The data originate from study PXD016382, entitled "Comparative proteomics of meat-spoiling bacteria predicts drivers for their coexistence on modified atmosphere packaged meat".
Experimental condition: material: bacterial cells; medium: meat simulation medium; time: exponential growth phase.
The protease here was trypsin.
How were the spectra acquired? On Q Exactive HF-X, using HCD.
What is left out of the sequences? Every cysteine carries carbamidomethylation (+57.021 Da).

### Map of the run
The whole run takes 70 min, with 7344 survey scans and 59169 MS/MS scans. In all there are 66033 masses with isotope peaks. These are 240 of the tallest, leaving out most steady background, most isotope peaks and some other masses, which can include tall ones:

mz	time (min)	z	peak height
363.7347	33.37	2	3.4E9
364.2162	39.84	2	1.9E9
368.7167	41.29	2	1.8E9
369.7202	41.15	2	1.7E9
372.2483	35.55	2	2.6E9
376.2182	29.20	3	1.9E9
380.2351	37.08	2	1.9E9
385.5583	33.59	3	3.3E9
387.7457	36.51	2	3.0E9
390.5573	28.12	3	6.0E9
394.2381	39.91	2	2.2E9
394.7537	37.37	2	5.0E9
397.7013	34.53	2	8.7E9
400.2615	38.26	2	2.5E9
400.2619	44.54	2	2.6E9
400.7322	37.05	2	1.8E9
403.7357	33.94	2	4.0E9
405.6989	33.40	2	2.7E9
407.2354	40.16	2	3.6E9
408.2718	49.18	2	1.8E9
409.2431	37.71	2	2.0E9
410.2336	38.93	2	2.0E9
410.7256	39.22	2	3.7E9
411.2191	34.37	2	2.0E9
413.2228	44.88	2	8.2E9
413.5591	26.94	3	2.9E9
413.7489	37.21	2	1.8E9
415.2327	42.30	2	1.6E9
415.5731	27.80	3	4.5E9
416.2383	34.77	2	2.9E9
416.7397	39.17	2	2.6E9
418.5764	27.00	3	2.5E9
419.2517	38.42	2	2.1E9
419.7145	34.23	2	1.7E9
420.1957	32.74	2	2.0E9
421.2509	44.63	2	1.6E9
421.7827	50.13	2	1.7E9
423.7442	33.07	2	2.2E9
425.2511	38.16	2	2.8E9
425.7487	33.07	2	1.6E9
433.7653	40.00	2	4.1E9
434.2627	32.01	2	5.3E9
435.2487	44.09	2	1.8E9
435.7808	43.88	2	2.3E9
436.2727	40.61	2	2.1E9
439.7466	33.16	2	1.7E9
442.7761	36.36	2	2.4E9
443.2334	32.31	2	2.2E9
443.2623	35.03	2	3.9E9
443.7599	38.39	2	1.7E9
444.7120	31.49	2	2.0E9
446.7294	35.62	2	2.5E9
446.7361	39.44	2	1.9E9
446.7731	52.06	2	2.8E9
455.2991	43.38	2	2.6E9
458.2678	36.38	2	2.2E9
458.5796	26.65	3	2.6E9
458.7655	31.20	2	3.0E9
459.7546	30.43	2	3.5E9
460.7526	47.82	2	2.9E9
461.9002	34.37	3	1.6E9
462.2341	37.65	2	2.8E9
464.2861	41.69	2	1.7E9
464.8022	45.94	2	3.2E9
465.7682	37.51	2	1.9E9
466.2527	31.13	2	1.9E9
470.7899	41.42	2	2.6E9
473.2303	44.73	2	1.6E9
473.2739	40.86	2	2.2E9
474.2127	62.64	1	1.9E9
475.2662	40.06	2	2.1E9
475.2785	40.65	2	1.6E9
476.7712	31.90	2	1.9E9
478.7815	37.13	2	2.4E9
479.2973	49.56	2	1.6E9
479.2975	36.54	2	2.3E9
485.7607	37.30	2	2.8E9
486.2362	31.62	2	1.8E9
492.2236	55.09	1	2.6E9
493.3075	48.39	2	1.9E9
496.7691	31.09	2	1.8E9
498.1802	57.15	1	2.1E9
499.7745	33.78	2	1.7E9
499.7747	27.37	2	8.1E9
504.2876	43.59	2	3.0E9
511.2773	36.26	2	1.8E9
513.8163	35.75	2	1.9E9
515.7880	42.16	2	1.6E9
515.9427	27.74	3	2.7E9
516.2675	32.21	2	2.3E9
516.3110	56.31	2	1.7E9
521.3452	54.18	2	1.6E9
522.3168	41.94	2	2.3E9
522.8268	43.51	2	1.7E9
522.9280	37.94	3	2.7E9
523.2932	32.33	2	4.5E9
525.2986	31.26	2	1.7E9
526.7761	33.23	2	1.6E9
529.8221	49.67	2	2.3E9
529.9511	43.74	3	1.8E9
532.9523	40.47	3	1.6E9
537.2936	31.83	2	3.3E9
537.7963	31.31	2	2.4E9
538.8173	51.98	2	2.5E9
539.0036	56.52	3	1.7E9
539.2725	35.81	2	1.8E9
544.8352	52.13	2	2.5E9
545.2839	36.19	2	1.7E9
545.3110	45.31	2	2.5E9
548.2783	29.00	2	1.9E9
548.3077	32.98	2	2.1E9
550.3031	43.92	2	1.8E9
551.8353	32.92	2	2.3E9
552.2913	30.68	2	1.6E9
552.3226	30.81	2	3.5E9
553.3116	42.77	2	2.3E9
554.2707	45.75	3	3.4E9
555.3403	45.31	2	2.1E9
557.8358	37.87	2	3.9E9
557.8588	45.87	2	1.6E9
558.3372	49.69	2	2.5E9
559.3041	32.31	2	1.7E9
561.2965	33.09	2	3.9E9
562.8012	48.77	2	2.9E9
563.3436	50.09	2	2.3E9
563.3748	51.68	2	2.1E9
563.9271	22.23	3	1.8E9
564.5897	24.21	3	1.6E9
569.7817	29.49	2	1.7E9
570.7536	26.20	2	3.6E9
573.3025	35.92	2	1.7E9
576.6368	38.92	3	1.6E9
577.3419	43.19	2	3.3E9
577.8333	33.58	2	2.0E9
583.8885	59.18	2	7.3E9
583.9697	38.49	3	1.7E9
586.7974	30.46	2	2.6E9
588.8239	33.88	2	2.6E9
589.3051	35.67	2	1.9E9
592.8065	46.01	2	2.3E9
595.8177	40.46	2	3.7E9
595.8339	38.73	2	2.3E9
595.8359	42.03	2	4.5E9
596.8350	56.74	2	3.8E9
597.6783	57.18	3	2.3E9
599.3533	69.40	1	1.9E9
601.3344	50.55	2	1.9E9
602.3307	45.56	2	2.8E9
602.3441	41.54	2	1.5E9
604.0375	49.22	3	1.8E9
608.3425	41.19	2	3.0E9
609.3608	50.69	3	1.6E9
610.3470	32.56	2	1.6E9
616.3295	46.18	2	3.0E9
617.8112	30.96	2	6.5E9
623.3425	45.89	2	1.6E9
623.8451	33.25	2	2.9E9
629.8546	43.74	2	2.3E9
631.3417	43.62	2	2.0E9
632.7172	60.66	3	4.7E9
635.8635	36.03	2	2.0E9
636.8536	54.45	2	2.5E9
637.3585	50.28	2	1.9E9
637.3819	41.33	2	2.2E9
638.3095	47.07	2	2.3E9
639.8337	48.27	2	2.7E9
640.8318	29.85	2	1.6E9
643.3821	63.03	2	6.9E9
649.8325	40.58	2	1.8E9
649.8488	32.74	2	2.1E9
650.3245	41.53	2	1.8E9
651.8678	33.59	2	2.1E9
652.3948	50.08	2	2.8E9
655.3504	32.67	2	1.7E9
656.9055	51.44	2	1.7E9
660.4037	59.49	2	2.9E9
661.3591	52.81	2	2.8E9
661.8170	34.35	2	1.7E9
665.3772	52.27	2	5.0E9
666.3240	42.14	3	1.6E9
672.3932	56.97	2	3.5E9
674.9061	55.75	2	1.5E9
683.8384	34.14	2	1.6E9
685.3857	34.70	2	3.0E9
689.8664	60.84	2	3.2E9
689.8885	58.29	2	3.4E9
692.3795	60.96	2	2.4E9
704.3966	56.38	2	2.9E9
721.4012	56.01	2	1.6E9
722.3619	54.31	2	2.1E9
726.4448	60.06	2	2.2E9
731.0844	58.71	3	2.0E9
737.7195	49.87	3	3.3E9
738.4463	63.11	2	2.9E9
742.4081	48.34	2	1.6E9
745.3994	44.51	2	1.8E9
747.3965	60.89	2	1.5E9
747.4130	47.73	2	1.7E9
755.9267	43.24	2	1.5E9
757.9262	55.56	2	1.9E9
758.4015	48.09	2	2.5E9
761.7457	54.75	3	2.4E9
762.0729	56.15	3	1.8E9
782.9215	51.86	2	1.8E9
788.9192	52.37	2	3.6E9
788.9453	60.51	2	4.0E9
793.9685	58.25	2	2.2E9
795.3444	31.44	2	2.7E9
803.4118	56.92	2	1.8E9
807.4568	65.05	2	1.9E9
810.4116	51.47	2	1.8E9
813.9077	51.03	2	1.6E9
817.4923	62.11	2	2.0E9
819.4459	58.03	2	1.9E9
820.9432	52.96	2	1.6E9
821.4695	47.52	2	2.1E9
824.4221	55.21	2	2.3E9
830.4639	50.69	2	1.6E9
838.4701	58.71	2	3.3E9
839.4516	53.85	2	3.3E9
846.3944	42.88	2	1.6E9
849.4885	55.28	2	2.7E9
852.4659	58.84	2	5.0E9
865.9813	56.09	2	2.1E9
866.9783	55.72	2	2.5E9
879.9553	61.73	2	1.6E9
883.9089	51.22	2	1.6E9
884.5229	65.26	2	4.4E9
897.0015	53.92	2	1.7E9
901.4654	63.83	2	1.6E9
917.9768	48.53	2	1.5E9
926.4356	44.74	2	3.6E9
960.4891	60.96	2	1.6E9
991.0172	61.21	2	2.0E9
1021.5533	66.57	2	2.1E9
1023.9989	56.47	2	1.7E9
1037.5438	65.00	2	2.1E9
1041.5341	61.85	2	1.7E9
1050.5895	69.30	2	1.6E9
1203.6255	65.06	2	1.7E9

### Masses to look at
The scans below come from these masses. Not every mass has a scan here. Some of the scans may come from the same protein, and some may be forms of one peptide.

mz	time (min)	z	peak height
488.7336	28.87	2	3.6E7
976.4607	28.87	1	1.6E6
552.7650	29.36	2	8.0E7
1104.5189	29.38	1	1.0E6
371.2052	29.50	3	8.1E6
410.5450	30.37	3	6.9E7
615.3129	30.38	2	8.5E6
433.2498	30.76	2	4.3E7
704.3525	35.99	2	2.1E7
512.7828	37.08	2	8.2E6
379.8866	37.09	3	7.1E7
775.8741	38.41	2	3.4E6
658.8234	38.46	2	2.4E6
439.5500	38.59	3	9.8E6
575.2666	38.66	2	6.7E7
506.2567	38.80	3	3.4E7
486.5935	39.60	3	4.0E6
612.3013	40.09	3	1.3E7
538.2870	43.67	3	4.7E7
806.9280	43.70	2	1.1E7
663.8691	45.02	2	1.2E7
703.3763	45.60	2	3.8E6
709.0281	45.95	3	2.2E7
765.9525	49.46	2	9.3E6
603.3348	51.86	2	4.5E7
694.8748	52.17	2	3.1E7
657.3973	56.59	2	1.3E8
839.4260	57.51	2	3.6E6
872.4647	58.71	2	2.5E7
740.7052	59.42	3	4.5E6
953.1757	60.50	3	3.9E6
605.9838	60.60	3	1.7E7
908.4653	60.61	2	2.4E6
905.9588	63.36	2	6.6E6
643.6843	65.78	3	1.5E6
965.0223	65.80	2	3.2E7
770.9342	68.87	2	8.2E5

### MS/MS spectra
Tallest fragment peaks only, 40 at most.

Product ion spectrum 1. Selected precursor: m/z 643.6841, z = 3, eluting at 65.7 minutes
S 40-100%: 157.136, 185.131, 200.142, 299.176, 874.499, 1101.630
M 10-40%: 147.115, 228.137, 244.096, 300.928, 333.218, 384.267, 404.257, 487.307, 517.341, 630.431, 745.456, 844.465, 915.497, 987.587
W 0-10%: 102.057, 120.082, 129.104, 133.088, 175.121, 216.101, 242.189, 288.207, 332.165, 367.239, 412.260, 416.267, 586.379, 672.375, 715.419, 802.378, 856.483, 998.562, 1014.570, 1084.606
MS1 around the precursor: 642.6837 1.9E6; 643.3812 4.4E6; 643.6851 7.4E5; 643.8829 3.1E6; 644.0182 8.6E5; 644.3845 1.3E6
Likeliest peptide: NEPAYVQLVAEEVAQLR [strong]
From: TatD family deoxyribonuclease (CNY62_06120, A0A1D2KFH0)
Peak labels:
imm(E): 102.057
y1: 175.121
a2: 216.101
b2: 244.096
y2: 288.207
y3: 416.267
y4: 487.307
y5: 586.379
y6: 715.419
b7: 802.378
y7: 844.465
y8: 915.497
y9: 1014.570
Probably co-isolated: ALNIEDIIASVK/2 at m/z 643.38, with y1 147.115, b2 185.131, b3 299.176, y3 333.218, y4 404.257, b4 412.260, y5 517.341, y6 630.431, y7 745.456, y8 874.499, y9 987.587, y10 1101.630

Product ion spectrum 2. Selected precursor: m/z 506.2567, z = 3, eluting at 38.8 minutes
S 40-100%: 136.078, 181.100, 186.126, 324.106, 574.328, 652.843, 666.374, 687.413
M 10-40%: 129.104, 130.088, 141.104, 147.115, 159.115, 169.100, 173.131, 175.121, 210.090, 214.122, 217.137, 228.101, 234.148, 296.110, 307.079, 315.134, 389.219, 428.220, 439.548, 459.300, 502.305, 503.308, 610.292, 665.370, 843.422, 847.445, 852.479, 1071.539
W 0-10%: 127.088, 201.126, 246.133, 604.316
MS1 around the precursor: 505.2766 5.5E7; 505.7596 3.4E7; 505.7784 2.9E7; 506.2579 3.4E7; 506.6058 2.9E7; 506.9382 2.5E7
Likeliest peptide: LSPTIDEHDFNTK [strong]
From: Translation initiation factor IF-3 (infC, A0A291KE11)
Peak labels:
y1-NH3: 130.088
y1: 147.115
a2: 173.131
b2: 201.126
y4-H2O²⁺: 246.133
y10²⁺: 610.292

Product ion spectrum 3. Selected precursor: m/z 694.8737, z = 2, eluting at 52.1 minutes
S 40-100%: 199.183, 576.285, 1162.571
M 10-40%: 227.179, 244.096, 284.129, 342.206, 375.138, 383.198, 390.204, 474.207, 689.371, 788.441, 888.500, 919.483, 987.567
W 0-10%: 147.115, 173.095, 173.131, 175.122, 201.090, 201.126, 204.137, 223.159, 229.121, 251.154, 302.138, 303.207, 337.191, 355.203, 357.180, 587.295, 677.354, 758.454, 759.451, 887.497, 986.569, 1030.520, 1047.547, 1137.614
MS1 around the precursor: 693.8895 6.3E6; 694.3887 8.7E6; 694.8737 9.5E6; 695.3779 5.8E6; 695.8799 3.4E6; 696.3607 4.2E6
Likeliest peptide: IIDQMVIWNEK [very strong]
From: Diaminopimelate decarboxylase (lysA, A0A1D2KJ48)
Peak labels:
y1: 147.115
a2: 199.183
int. ID-CO: 201.126
b2: 227.179
int. ID: 229.121
int. DQ: 244.096
b3: 342.206
int. IDQ: 357.180
int. DQM: 375.138
y3: 390.204
int. DQMV: 474.207
y4: 576.285
y5: 689.371
y6: 788.441
y7: 919.483
y8-NH3: 1030.520
y8: 1047.547
y9: 1162.571

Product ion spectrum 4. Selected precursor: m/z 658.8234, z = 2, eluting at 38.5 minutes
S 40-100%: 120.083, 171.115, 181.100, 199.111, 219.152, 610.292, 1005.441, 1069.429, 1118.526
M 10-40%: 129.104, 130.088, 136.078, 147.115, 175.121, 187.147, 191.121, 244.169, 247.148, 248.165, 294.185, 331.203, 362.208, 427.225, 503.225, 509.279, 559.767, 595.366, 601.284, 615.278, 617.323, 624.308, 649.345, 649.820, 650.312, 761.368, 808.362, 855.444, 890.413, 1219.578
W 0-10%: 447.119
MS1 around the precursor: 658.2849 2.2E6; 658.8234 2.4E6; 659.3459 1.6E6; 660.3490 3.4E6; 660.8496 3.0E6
Likeliest peptide: PTIDEHDFNTK [very strong]
From: Translation initiation factor IF-3 (infC, A0A291KE11)
Peak labels:
imm(F): 120.083
y1-H2O: 129.104
y1-NH3: 130.088
y1: 147.115
a2: 171.115
b2-H2O: 181.100
b2: 199.111
y2: 248.165
b3-H2O: 294.185
y3: 362.208
b4: 427.225
y8²⁺: 503.225
y4: 509.279
y9²⁺: 559.767
y10-H2O²⁺: 601.284
y10²⁺: 610.292
y5: 624.308
precursor-H2O²⁺: 649.820
y6: 761.368
b7: 808.362
y7: 890.413
y8: 1005.441
y9: 1118.526
y10: 1219.578

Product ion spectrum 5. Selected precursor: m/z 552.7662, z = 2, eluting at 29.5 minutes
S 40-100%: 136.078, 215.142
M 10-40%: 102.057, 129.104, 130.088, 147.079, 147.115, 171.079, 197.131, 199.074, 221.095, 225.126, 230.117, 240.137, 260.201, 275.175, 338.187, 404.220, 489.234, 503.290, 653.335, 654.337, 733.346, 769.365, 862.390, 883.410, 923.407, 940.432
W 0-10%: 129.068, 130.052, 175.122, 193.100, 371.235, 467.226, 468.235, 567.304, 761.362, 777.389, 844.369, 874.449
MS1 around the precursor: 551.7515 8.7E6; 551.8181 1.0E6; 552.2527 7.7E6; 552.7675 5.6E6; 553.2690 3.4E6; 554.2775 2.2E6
Likeliest peptide: EIEDDVEKQ [very strong]
From: Adapter protein MecA (mecA, A0A1D2L7U5)
Peak labels:
a1: 102.057
y1-H2O: 129.068
y1-NH3: 130.052
y1: 147.079
a2: 215.142
b2-H2O: 225.126
y2: 275.175
y3: 404.220
y4: 503.290
y6: 733.346
y7: 862.390
b8-H2O: 940.432

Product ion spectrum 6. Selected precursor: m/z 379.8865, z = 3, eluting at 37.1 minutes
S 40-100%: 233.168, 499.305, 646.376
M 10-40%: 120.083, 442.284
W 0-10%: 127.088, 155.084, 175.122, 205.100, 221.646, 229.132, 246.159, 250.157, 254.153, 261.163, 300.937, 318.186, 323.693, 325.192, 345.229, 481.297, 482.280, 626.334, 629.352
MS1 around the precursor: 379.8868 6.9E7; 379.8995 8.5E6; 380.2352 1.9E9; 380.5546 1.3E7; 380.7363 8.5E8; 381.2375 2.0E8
Likeliest peptide: IADVIHEVGGK [weak]
From: Probable glycine dehydrogenase (decarboxylating) subunit 2 (gcvPB, A0A2X0QD22), if the peptide is right
Peak labels:
b6²⁺: 325.192
y6: 626.334

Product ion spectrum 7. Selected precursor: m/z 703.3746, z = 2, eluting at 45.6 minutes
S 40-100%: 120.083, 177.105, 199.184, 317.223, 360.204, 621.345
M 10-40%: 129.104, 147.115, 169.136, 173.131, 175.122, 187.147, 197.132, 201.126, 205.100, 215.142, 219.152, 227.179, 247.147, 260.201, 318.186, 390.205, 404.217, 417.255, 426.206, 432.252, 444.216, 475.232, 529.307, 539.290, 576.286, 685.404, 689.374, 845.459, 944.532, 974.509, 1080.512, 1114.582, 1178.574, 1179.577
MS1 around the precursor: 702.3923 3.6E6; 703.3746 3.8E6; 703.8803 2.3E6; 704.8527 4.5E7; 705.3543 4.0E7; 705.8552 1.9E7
Likeliest peptide: IIDQM[+15.9949]VIWNEK as its M+1 isotope [strong]
From: Diaminopimelate decarboxylase (lysA, A0A1D2KJ48)
Peak labels:
y1-H2O: 129.104
y1: 147.115
a2: 199.184
b2: 227.179
y3: 390.205
y4: 576.286
y5: 689.374
y9: 1178.574
y9 13C: 1179.577

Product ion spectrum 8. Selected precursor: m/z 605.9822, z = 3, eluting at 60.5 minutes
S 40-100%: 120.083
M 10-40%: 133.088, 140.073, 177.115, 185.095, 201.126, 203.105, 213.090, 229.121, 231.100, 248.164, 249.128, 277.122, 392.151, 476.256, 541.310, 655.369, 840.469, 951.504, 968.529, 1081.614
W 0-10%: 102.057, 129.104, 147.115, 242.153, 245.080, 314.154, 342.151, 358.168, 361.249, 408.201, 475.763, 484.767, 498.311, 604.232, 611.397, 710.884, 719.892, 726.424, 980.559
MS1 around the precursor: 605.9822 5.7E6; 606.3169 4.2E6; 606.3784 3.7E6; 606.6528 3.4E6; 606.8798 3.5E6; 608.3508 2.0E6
Likeliest peptide: ETFEDIIQNDLHLTK [very strong]
From: Diaminopimelate decarboxylase (lysA, A0A1D2KJ48)
Peak labels:
a1: 102.057
imm(F): 120.083
y1-H2O: 129.104
y1: 147.115
int. DI-CO: 201.126
a2: 203.105
b2-H2O: 213.090
int. DI: 229.121
b2: 231.100
int. IQ: 242.153
int. ED: 245.080
y2: 248.164
int. TF: 249.128
int. FE: 277.122
int. EDI: 358.168
y3: 361.249
int. FED: 392.151
y8-H2O²⁺: 475.763
y8-NH3²⁺: 476.256
y8²⁺: 484.767
y4: 498.311
y9²⁺: 541.310
b5-H2O: 604.232
y5: 611.397
y11²⁺: 655.369
y12-H2O²⁺: 710.884
y12²⁺: 719.892
y6: 726.424
y7: 840.469
y8-NH3: 951.504
y8: 968.529
y9: 1081.614

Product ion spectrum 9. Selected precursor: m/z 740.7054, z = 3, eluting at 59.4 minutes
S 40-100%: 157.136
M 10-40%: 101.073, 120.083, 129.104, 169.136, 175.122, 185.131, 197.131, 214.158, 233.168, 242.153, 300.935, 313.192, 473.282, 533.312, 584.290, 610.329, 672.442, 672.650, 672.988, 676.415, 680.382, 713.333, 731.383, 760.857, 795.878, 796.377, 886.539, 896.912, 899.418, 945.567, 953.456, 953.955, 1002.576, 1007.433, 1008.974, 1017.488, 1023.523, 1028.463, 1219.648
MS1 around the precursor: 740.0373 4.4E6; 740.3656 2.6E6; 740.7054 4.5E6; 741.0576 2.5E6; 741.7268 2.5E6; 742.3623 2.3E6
Likeliest peptide: VGGIM[+15.9949]HCFGETEDVLAEVLK [weak]
From: TatD family deoxyribonuclease (CNY62_06120, A0A1D2KFH0), if the peptide is right
Peak labels:
imm(F): 120.083
a2: 129.104
y6: 672.442
y14-H2O²⁺: 796.377
y8: 886.539
b19-H2O²⁺: 1028.463

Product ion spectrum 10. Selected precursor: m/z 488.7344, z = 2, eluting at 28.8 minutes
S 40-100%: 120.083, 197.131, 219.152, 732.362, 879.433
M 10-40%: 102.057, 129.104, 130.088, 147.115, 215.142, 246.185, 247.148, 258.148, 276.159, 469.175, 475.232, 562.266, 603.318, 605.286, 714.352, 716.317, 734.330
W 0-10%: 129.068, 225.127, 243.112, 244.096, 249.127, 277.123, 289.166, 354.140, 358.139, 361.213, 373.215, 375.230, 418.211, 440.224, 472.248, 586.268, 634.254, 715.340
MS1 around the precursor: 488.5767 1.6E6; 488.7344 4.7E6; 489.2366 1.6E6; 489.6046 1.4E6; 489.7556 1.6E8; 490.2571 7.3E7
Relative to scan 5, this peptide measures about 128.06 Da lighter. Moved by the same mass: that scan's y2 to 147.115 (y1 here), y3 to 276.159 (y2 here), y4 to 375.230 (y3 here), y6 to 605.286 (y5 here), y7 to 734.330 (y6 here).
Likeliest peptide: EIEDDVEK [very strong]
From: Adapter protein MecA (mecA, A0A1D2L7U5)
Peak labels:
a1: 102.057
y1-H2O: 129.104
y1-NH3: 130.088
y1: 147.115
a2: 215.142
b2-H2O: 225.127
y2-H2O: 258.148
y2: 276.159
y3: 375.230
y4-H2O: 472.248
y5: 605.286
y6-H2O: 716.317
y6: 734.330

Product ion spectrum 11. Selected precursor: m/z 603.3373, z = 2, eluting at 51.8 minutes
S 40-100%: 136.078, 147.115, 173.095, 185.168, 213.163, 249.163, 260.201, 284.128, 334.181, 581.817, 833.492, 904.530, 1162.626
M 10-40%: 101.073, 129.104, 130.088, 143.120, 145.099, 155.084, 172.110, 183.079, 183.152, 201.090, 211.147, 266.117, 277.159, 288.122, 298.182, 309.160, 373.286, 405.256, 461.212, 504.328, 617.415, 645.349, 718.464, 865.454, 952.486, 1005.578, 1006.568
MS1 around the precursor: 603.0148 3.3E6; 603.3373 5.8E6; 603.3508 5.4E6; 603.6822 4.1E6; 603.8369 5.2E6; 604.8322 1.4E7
Likeliest peptide: EATADTLMILK [very strong]
From: TatD family deoxyribonuclease (CNY62_06120, A0A1D2KFH0)
Peak labels:
y1-H2O: 129.104
y1-NH3: 130.088
y1: 147.115
a2: 173.095
b2-H2O: 183.079
b2: 201.090
y2: 260.201
b3-H2O: 284.128
int. TAD: 288.122
y3: 373.286
int. DTLM: 461.212
y4: 504.328
y5: 617.415
y6: 718.464
y7: 833.492
y8: 904.530
y9: 1005.578

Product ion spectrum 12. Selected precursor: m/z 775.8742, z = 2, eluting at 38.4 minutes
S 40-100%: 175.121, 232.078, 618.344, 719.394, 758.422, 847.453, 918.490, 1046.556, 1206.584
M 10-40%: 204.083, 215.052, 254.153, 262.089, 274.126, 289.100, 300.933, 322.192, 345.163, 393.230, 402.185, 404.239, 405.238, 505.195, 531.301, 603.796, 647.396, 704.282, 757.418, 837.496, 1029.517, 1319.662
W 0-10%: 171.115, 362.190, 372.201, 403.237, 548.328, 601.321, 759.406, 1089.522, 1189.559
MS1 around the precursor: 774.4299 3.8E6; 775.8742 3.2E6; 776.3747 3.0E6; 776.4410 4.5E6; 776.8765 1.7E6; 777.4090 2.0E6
Likeliest peptide: ACLCQAQTPQAFR [very strong]
From: 2-C-methyl-D-erythritol 4-phosphate cytidylyltransferase (ispD, A0A1D2LJ71)
Peak labels:
y1: 175.121
a2: 204.083
b2: 232.078
int. CL: 274.126
int. CQ: 289.100
y2: 322.192
b3: 345.163
y3: 393.230
int. LCQ: 402.185
b4: 505.195
y5-NH3: 601.321
y10²⁺: 603.796
y5: 618.344
y6: 719.394
y7: 847.453
y8: 918.490
y9-NH3: 1029.517
y9: 1046.556
y10-NH3: 1189.559
y10: 1206.584
y11: 1319.662

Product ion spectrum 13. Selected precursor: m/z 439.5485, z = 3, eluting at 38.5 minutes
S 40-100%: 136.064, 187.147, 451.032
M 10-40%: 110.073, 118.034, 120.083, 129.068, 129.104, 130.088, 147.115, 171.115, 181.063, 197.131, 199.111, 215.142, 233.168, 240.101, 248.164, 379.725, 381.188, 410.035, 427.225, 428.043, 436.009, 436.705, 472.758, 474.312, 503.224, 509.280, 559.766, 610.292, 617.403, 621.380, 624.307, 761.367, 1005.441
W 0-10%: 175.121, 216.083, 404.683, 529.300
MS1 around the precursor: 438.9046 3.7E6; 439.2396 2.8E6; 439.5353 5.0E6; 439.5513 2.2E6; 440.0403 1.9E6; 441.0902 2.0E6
The same neutral mass as scan 4, at another charge and at about the same time. Recurring here: scan 4's y2, y4, y5, y6, y8, y8²⁺, y9²⁺ and y10²⁺.
Likeliest peptide: PTIDEHDFNTK [very strong]
From: Translation initiation factor IF-3 (infC, A0A291KE11)
Peak labels:
imm(H): 110.073
imm(F): 120.083
y1-H2O: 129.104
y1-NH3: 130.088
y1: 147.115
a2: 171.115
b2: 199.111
y2: 248.164
y6²⁺: 381.188
b7²⁺: 404.683
b4: 427.225
y7-H2O²⁺: 436.705
y8²⁺: 503.224
y4: 509.280
y9²⁺: 559.766
y10²⁺: 610.292
y5: 624.307
y6: 761.367
y8: 1005.441

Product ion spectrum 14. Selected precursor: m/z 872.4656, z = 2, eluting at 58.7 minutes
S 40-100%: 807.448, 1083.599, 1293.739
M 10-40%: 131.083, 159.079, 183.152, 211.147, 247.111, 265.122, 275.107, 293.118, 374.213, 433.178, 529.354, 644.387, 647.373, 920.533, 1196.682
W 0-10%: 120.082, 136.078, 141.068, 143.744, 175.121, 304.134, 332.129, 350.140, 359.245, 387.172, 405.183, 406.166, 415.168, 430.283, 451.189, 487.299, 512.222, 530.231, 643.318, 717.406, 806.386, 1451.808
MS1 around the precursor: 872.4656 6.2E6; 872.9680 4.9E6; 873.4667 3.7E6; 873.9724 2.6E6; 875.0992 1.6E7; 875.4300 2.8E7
Likeliest peptide: EYGTPLYIYDVAAIR [very strong]
From: Diaminopimelate decarboxylase (lysA, A0A1D2KJ48)
Peak labels:
int. GT-CO: 131.083
imm(Y): 136.078
int. GT-H2O: 141.068
int. GT: 159.079
y1: 175.121
int. PL-CO: 183.152
int. PL: 211.147
a2: 265.122
b2-H2O: 275.107
b2: 293.118
b3-H2O: 332.129
b3: 350.140
y3: 359.245
int. PLY: 374.213
y4: 430.283
b4-H2O: 433.178
b4: 451.189
int. PLYI: 487.299
y5: 529.354
b5-H2O: 530.231
b6-H2O: 643.318
y6: 644.387
y11²⁺: 647.373
y13-H2O²⁺: 717.406
b7-H2O: 806.386
y7: 807.448
y8: 920.533
y9: 1083.599
y10: 1196.682
y11: 1293.739
y13: 1451.808

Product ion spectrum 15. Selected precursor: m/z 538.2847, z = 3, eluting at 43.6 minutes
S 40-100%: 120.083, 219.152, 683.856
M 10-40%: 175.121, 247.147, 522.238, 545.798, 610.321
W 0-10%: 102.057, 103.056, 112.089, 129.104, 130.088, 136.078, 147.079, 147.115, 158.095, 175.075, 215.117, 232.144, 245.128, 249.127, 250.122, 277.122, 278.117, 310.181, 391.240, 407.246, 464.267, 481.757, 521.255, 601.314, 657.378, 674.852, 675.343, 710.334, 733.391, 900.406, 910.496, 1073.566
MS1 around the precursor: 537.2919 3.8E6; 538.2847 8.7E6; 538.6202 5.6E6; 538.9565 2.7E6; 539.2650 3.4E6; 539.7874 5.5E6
Likeliest peptide: FVFEYNRPQSIGR [very strong]
From: Probable glycine dehydrogenase (decarboxylating) subunit 2 (gcvPB, A0A2X0QD22)
Peak labels:
imm(E): 102.057
imm(R-NH3): 112.089
imm(F): 120.083
imm(Y): 136.078
y1-NH3: 158.095
y1: 175.121
y2-NH3: 215.117
a2: 219.152
y2: 232.144
b2: 247.147
int. FE-CO: 249.127
int. YN-CO: 250.122
int. FE: 277.122
int. YN: 278.117
y7²⁺: 407.246
y8²⁺: 464.267
y9²⁺: 545.798
y10-H2O²⁺: 601.314
y10²⁺: 610.321
y6: 657.378
y11-H2O²⁺: 674.852
y11-NH3²⁺: 675.343
y11²⁺: 683.856
y12²⁺: 733.391
y8-NH3: 910.496
y9-NH3: 1073.566

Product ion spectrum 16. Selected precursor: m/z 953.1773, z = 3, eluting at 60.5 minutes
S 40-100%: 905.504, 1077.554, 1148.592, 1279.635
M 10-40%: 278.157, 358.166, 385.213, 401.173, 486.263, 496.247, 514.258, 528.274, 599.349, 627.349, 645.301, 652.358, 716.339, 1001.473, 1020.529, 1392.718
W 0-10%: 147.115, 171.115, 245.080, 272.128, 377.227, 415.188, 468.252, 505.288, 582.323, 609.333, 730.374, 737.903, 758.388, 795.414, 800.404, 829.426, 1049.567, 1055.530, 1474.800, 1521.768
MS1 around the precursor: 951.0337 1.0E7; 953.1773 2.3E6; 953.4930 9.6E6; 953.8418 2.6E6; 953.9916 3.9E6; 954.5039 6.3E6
Likeliest peptide: VVDHTTAALM[+15.9949]LTNPNTLGLFEEDIVK [weak]
From: Probable glycine dehydrogenase (decarboxylating) subunit 2 (gcvPB, A0A2X0QD22), if the peptide is right
Peak labels:
y1: 147.115
b10²⁺: 528.274
y13²⁺: 737.903
b8: 795.414
y9: 1049.567
b10: 1055.530
y13: 1474.800
Probably co-isolated: IGVDEIMAGDPGVFQVMK/2 at m/z 953.49, with b2 171.115, y2 278.157, y3 377.227, b4 385.213, y4 505.288, b5 514.258, y5 652.358, b7 758.388, b8 829.426, y8 905.504, b10 1001.473, y9 1020.529, y10 1077.554, y11 1148.592, y12 1279.635, y13 1392.718, y14 1521.768

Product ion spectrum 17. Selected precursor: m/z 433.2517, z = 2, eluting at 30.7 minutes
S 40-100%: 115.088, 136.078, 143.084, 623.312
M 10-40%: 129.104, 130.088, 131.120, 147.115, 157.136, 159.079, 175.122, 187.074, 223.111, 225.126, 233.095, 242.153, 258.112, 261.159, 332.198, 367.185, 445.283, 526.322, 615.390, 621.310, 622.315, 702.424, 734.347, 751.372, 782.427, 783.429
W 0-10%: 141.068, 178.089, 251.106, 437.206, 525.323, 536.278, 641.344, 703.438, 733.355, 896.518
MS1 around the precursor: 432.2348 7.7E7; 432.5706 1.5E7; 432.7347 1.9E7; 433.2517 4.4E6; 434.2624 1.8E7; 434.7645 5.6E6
Likeliest peptide: YSAVLANK [strong]
From: Diaminopimelate decarboxylase (lysA, A0A1D2KJ48)
Peak labels:
y1-H2O: 129.104
y1-NH3: 130.088
imm(Y): 136.078
y1: 147.115
a2: 223.111
b2-H2O: 233.095
b2: 251.106
y2: 261.159
y3: 332.198
y4: 445.283
y6: 615.390
y7: 702.424

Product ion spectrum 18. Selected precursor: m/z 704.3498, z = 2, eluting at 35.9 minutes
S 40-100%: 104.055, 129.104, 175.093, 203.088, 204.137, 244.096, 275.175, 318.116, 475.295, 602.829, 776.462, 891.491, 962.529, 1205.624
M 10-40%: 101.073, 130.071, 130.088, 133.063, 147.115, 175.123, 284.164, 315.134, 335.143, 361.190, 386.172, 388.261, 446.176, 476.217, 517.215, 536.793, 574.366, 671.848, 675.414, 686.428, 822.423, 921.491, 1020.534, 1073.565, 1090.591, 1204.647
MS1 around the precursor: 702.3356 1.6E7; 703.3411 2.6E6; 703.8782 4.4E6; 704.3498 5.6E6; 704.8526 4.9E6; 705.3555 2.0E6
Likeliest peptide: MADQADTTVSIAGK [strong]
From: Diaminopimelate decarboxylase (lysA, A0A1D2KJ48)
Peak labels:
imm(Q): 101.073
imm(M): 104.055
y1-H2O: 129.104
y1-NH3: 130.088
y1: 147.115
a2: 175.093
b2: 203.088
y2: 204.137
int. DQ: 244.096
y3: 275.175
int. ADQ: 315.134
b3: 318.116
int. ADQA: 386.172
y4: 388.261
b4: 446.176
y5: 475.295
b5: 517.215
y11-H2O²⁺: 536.793
y6: 574.366
y7: 675.414
y8: 776.462
y9: 891.491
y10: 962.529
y11-NH3: 1073.565
y11: 1090.591
y12: 1205.624

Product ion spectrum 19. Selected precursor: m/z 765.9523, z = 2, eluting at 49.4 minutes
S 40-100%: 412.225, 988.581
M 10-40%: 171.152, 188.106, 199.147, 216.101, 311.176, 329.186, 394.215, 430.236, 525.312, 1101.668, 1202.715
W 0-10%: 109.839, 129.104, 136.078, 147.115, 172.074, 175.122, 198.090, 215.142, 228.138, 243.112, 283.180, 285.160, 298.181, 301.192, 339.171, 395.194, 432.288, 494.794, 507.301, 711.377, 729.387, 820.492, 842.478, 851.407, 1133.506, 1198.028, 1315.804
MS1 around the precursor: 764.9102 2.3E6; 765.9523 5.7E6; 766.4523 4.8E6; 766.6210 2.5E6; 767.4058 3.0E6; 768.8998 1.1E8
Likeliest peptide: NTLTLPASTTVTAIK [very strong]
From: alpha-L-fucosidase (CNY62_08040, A0A1D2KUP1)
Peak labels:
y1-H2O: 129.104
y1: 147.115
a2: 188.106
b2-H2O: 198.090
int. TL: 215.142
b2: 216.101
a3: 301.192
b3-H2O: 311.176
b3: 329.186
b4-H2O: 412.225
b4: 430.236
y4: 432.288
y10²⁺: 494.794
b5-H2O: 525.312
y8: 820.492
y10: 988.581
y11: 1101.668
y12: 1202.715
y13: 1315.804

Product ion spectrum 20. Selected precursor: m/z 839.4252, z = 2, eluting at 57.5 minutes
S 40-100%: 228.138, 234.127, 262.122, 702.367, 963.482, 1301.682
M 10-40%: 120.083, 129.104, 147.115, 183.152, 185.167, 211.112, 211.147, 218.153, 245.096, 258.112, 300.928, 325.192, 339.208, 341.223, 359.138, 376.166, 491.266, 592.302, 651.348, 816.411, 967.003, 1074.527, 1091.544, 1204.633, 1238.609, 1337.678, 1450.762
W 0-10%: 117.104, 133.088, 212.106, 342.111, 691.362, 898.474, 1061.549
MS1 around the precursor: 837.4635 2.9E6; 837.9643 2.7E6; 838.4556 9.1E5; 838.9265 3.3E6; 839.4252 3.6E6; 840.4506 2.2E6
Likeliest peptide: NFNPLQFNPNSWAK as its M+1 isotope [very strong]
From: alpha-L-fucosidase (CNY62_08040, A0A1D2KUP1)
Peak labels:
imm(F): 120.083
y1-H2O: 129.104
y1: 147.115
int. PL-CO: 183.152
int. PL: 211.147
int. NP: 212.106
y2: 218.153
a2: 234.127
b2-NH3: 245.096
b2: 262.122
int. NPL: 325.192
int. PLQ: 339.208
b3-NH3: 359.138
b3: 376.166
y4: 491.266
y11²⁺: 651.348
y6: 702.367
y7: 816.411
y8: 963.482
y9: 1091.544
y10: 1204.633
y11: 1301.682

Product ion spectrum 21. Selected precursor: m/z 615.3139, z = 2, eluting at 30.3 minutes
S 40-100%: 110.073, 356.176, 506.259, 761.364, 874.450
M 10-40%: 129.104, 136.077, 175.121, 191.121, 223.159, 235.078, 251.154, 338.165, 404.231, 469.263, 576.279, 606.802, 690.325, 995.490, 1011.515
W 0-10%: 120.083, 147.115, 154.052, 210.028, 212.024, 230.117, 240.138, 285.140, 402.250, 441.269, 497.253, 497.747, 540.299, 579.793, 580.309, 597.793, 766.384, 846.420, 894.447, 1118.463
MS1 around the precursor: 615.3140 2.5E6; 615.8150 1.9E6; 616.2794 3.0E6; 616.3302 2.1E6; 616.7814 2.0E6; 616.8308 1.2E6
Likeliest peptide: AFHLANGDTQR [very strong]
From: Probable glycine dehydrogenase (decarboxylating) subunit 2 (gcvPB, A0A2X0QD22)
Peak labels:
imm(H): 110.073
imm(F): 120.083
y1: 175.121
a2: 191.121
int. HL-CO: 223.159
int. TQ: 230.117
int. HL: 251.154
int. FH: 285.140
b3-H2O: 338.165
b3: 356.176
y3: 404.231
a4: 441.269
b4: 469.263
y9-H2O²⁺: 497.253
y9-NH3²⁺: 497.747
y9²⁺: 506.259
b5: 540.299
y5: 576.279
y10²⁺: 579.793
precursor-NH3²⁺: 606.802
y6: 690.325
y7: 761.364
y8: 874.450
y9: 1011.515

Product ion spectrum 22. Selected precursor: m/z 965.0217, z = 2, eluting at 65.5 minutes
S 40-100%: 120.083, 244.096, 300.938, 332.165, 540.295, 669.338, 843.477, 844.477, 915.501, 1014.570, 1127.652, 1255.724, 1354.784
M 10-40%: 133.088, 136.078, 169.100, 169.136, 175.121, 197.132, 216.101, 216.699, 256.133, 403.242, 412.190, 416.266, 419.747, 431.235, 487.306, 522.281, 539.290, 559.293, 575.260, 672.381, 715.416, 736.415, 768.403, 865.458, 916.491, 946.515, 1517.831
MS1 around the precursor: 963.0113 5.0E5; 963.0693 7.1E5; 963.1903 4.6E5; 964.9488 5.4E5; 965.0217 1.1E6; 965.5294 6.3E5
The same neutral mass as scan 1, at another charge and at about the same time. Recurring here: that scan's b2, y1, y3, y4, y6, y7, y8 and y9.
Likeliest peptide: NEPAYVQLVAEEVAQLR [very strong]
From: TatD family deoxyribonuclease (CNY62_06120, A0A1D2KFH0)
Peak labels:
imm(Y): 136.078
int. PA: 169.100
y1: 175.121
a2: 216.101
b2: 244.096
int. PAY: 332.165
b4: 412.190
y3: 416.266
int. PAYV: 431.235
y4: 487.306
int. PAYVQ: 559.293
b5: 575.260
int. PAYVQL: 672.381
y6: 715.416
y15²⁺: 843.477
y7: 844.477
y8: 915.501
y9: 1014.570
y10: 1127.652
y11: 1255.724
y12: 1354.784
y13: 1517.831

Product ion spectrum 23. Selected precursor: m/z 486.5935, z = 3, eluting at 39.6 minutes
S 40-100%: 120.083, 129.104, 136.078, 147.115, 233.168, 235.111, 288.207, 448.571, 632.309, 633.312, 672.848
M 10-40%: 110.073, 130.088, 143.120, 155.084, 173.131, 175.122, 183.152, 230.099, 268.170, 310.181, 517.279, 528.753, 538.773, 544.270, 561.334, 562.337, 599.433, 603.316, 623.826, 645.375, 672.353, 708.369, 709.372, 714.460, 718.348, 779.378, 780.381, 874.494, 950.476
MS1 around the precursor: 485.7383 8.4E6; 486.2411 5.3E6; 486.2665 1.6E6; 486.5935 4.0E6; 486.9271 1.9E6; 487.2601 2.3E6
Likeliest peptide: ISGLHSNIYYYK [strong]
From: Adapter protein MecA (mecA, A0A1D2L7U5)
Peak labels:
imm(H): 110.073
y1-H2O: 129.104
y1-NH3: 130.088
imm(Y): 136.078
y1: 147.115
a2: 173.131
y2: 310.181
y8²⁺: 544.270
y11²⁺: 672.848
b7: 709.372
y7: 950.476

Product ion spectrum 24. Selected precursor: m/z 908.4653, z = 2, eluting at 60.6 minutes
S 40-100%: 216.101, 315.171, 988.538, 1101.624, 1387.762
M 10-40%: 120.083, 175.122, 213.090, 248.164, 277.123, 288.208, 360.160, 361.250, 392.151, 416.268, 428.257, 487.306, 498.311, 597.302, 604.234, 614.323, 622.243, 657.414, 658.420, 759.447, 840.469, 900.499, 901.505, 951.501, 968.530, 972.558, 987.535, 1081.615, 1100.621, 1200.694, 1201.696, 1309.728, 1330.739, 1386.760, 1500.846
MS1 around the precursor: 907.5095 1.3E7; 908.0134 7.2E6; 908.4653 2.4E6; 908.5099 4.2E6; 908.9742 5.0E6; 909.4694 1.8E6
The same neutral mass as scan 8, in a different charge state and at about the same time. Shared peaks include that scan's y2, y3, y4, y7, y8 and y9.
Likeliest peptide: ETFEDIIQNDLHLTK [strong]
From: Diaminopimelate decarboxylase (lysA, A0A1D2KJ48)
Peak labels:
imm(F): 120.083
b2-H2O: 213.090
y2: 248.164
b3-H2O: 360.160
y3: 361.250
int. FED: 392.151
y4: 498.311
b5-H2O: 604.234
b5: 622.243
y7: 840.469
y8-NH3: 951.501
y8: 968.530
y9: 1081.615
y11: 1309.728

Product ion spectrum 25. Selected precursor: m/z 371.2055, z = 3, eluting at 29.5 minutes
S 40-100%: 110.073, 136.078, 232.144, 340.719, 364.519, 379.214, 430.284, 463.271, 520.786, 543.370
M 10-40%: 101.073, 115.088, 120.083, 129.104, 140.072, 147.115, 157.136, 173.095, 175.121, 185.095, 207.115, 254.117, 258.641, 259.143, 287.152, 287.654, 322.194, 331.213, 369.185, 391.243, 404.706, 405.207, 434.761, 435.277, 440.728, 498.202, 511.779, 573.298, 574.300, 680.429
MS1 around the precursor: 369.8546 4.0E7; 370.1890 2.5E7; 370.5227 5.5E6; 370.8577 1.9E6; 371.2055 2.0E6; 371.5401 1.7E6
Likeliest peptide: no peptide assigned

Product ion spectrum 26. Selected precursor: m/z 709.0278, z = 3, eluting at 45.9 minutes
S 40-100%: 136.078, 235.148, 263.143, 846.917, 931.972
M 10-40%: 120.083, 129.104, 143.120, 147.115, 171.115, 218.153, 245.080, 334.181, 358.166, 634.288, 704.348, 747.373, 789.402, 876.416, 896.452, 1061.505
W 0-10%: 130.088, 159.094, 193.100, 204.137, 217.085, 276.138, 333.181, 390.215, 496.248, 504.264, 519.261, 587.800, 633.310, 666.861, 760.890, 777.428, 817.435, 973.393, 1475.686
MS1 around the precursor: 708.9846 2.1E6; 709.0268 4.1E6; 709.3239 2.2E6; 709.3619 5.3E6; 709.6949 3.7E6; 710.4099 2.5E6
Likeliest peptide: YVAVDGGMGDNIRPALYDAK [very strong]
From: Diaminopimelate decarboxylase (lysA, A0A1D2KJ48)
Peak labels:
y1-H2O: 129.104
y1-NH3: 130.088
imm(Y): 136.078
int. VA-CO: 143.120
y1: 147.115
int. VA: 171.115
y2: 218.153
a2: 235.148
b2: 263.143
y3: 333.181
b3: 334.181
y4: 496.248
y12²⁺: 666.861
y14²⁺: 760.890
y7: 777.428
y15²⁺: 789.402
y16²⁺: 846.917
y17²⁺: 896.452
y18²⁺: 931.972
Probably co-isolated: QYHNWDEFQELDETNR/3 at m/z 708.65, with y3 390.215, y4 519.261, y5 634.288, y6 747.373, y7 876.416, b7 973.393

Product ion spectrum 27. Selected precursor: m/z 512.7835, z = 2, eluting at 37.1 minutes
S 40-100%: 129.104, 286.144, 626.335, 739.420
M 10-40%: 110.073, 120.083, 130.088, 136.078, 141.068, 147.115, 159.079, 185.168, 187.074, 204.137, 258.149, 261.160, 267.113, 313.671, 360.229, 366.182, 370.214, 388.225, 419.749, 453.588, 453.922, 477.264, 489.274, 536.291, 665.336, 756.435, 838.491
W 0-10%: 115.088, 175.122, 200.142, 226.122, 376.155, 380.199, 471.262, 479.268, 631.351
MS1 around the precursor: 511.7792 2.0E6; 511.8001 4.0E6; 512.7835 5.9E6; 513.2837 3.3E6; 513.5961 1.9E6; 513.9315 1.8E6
Likeliest peptide: ADVIHEVGGK [very strong]
From: Probable glycine dehydrogenase (decarboxylating) subunit 2 (gcvPB, A0A2X0QD22)
Peak labels:
imm(H): 110.073
y1-H2O: 129.104
y1-NH3: 130.088
y1: 147.115
a2: 159.079
b2: 187.074
y2: 204.137
a3: 258.149
y3: 261.160
int. HE: 267.113
b3: 286.144
y6²⁺: 313.671
y4: 360.229
int. HEV: 366.182
y7²⁺: 370.214
int. IHE: 380.199
y8²⁺: 419.749
y5-H2O: 471.262
y9²⁺: 477.264
int. VIHE: 479.268
y5: 489.274
b5: 536.291
y6: 626.335
b6: 665.336
y7: 739.420
y8: 838.491

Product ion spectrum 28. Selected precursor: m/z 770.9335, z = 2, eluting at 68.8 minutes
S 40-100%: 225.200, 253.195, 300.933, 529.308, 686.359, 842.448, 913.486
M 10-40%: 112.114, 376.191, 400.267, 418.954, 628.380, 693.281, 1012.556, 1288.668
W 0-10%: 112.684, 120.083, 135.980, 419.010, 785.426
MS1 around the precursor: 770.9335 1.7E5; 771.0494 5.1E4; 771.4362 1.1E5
Likeliest peptide: [+26.0157]-ILFEVAGVPEDVAR [strong]
From: Large ribosomal subunit protein uL16 (rplP, A0A1D2KCY3)
Peak labels:
a1: 112.114
imm(F): 120.083
a2: 225.200
b2: 253.195
int. FEV: 376.191
b3: 400.267
b4: 529.308
b5: 628.380
y6: 686.359
y7: 785.426
y8: 842.448
y9: 913.486
y10: 1012.556
y12: 1288.668

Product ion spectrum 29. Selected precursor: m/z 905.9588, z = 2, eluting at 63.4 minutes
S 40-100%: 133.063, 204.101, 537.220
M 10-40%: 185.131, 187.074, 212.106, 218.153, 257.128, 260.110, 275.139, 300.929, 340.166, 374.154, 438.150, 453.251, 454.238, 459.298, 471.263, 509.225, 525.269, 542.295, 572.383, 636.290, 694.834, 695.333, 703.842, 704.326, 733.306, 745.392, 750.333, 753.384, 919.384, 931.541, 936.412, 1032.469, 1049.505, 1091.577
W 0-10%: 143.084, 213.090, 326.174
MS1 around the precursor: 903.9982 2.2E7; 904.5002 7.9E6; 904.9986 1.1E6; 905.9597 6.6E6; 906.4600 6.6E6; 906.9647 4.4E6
Likeliest peptide: ETLDNFCDIMIQIAK [strong]
From: Probable glycine dehydrogenase (decarboxylating) subunit 2 (gcvPB, A0A2X0QD22)
Peak labels:
b2-H2O: 213.090
y2: 218.153
b3-H2O: 326.174
y4: 459.298
y5: 572.383
y8: 931.541
y9: 1091.577

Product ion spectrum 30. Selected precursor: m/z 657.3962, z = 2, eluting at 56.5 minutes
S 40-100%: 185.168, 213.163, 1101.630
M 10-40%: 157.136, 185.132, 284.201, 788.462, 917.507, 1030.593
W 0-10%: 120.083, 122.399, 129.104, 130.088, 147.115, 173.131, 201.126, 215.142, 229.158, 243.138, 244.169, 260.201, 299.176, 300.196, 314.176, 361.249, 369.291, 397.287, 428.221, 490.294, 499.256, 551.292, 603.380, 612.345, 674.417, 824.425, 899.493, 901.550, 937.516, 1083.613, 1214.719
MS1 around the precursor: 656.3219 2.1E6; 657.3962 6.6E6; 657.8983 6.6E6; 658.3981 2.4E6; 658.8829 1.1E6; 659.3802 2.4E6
Likeliest peptide: VIALENALETIK [very strong]
From: Adapter protein MecA (mecA, A0A1D2L7U5)
Peak labels:
y1-H2O: 129.104
y1-NH3: 130.088
y1: 147.115
int. IA-CO: 157.136
int. IA: 185.132
a2: 185.168
b2: 213.163
int. TI: 215.142
int. LE: 243.138
y2: 260.201
b3: 284.201
int. NAL: 299.176
int. ALE: 314.176
y3: 361.249
a4: 369.291
b4: 397.287
int. ALEN: 428.221
y4: 490.294
y5: 603.380
y6: 674.417
y7: 788.462
y8-H2O: 899.493
y8: 917.507
y9: 1030.593
y10-H2O: 1083.613
y10: 1101.630
y11: 1214.719

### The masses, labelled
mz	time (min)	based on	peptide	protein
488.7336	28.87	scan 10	EIEDDVEK	mecA
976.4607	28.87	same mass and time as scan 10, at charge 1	EIEDDVEK	mecA
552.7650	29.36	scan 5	EIEDDVEKQ	mecA
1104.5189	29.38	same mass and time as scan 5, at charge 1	EIEDDVEKQ	mecA
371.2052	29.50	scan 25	unassigned	-
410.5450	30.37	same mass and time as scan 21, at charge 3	AFHLANGDTQR	gcvPB
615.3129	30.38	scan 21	AFHLANGDTQR	gcvPB
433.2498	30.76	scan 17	YSAVLANK	lysA
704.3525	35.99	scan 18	MADQADTTVSIAGK	lysA
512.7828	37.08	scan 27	ADVIHEVGGK	gcvPB
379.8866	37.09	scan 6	IADVIHEVGGK (uncertain)	gcvPB, if the peptide is right
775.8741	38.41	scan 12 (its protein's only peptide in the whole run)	ACLCQAQTPQAFR	ispD (rests on one peptide)
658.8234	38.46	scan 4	PTIDEHDFNTK	infC
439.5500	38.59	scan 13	PTIDEHDFNTK	infC
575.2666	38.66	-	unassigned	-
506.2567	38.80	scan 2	LSPTIDEHDFNTK	infC
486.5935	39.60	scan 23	ISGLHSNIYYYK	mecA
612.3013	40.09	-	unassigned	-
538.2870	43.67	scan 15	FVFEYNRPQSIGR	gcvPB
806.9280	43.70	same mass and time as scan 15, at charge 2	FVFEYNRPQSIGR	gcvPB
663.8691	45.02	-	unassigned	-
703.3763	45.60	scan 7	IIDQM[+15.9949]VIWNEK as its M+1 isotope	lysA
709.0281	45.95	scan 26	YVAVDGGMGDNIRPALYDAK	lysA
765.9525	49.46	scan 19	NTLTLPASTTVTAIK	alpha-L-fucosidase (A0A1D2KUP1)
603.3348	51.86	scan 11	EATADTLMILK	TatD family deoxyribonuclease (A0A1D2KFH0)
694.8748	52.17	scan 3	IIDQMVIWNEK	lysA
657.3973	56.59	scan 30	VIALENALETIK	mecA
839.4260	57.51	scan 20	NFNPLQFNPNSWAK as its M+1 isotope	alpha-L-fucosidase (A0A1D2KUP1)
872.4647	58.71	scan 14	EYGTPLYIYDVAAIR	lysA
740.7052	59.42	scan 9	VGGIM[+15.9949]HCFGETEDVLAEVLK (uncertain)	TatD family deoxyribonuclease (A0A1D2KFH0), if the peptide is right
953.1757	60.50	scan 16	VVDHTTAALM[+15.9949]LTNPNTLGLFEEDIVK (uncertain)	gcvPB, if the peptide is right
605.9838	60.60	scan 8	ETFEDIIQNDLHLTK	lysA
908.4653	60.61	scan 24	ETFEDIIQNDLHLTK	lysA
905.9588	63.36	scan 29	ETLDNFCDIMIQIAK	gcvPB
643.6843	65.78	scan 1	NEPAYVQLVAEEVAQLR	TatD family deoxyribonuclease (A0A1D2KFH0)
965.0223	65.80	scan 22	NEPAYVQLVAEEVAQLR	TatD family deoxyribonuclease (A0A1D2KFH0)
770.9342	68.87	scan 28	[+26.0157]-ILFEVAGVPEDVAR	rplP

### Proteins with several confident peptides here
- Scans 1, 11 and 22: 2 peptides of TatD family deoxyribonuclease (CNY62_06120, A0A1D2KFH0). These scans cover residues 131-141 and 217-233 of its 258 residues. Scan 9 may belong here too.
- Scans 2, 4 and 13: 2 peptides of Translation initiation factor IF-3 (infC, A0A291KE11). These scans cover residues 114-126 of its 194 residues.
- Scans 3, 7, 8, 14, 17, 18, 24 and 26: 6 peptides of Diaminopimelate decarboxylase (lysA, A0A1D2KJ48). These scans cover residues 28-42, 225-235, 318-359 and 421-435 of its 436 residues.
- Scans 5, 10, 23 and 30: 4 peptides of Adapter protein MecA (mecA, A0A1D2L7U5). These scans cover residues 102-110, 153-164 and 210-221 of its 226 residues.
- Scans 15, 21, 27 and 29: 4 peptides of Probable glycine dehydrogenase (decarboxylating) subunit 2 (gcvPB, A0A2X0QD22). These scans cover residues 153-163, 233-242, 311-323 and 435-449 of its 486 residues. Scans 6 and 16 may belong here too.
- Scans 19 and 20: 2 peptides of alpha-L-fucosidase (CNY62_08040, A0A1D2KUP1). These scans cover residues 87-100 and 420-434 of its 437 residues.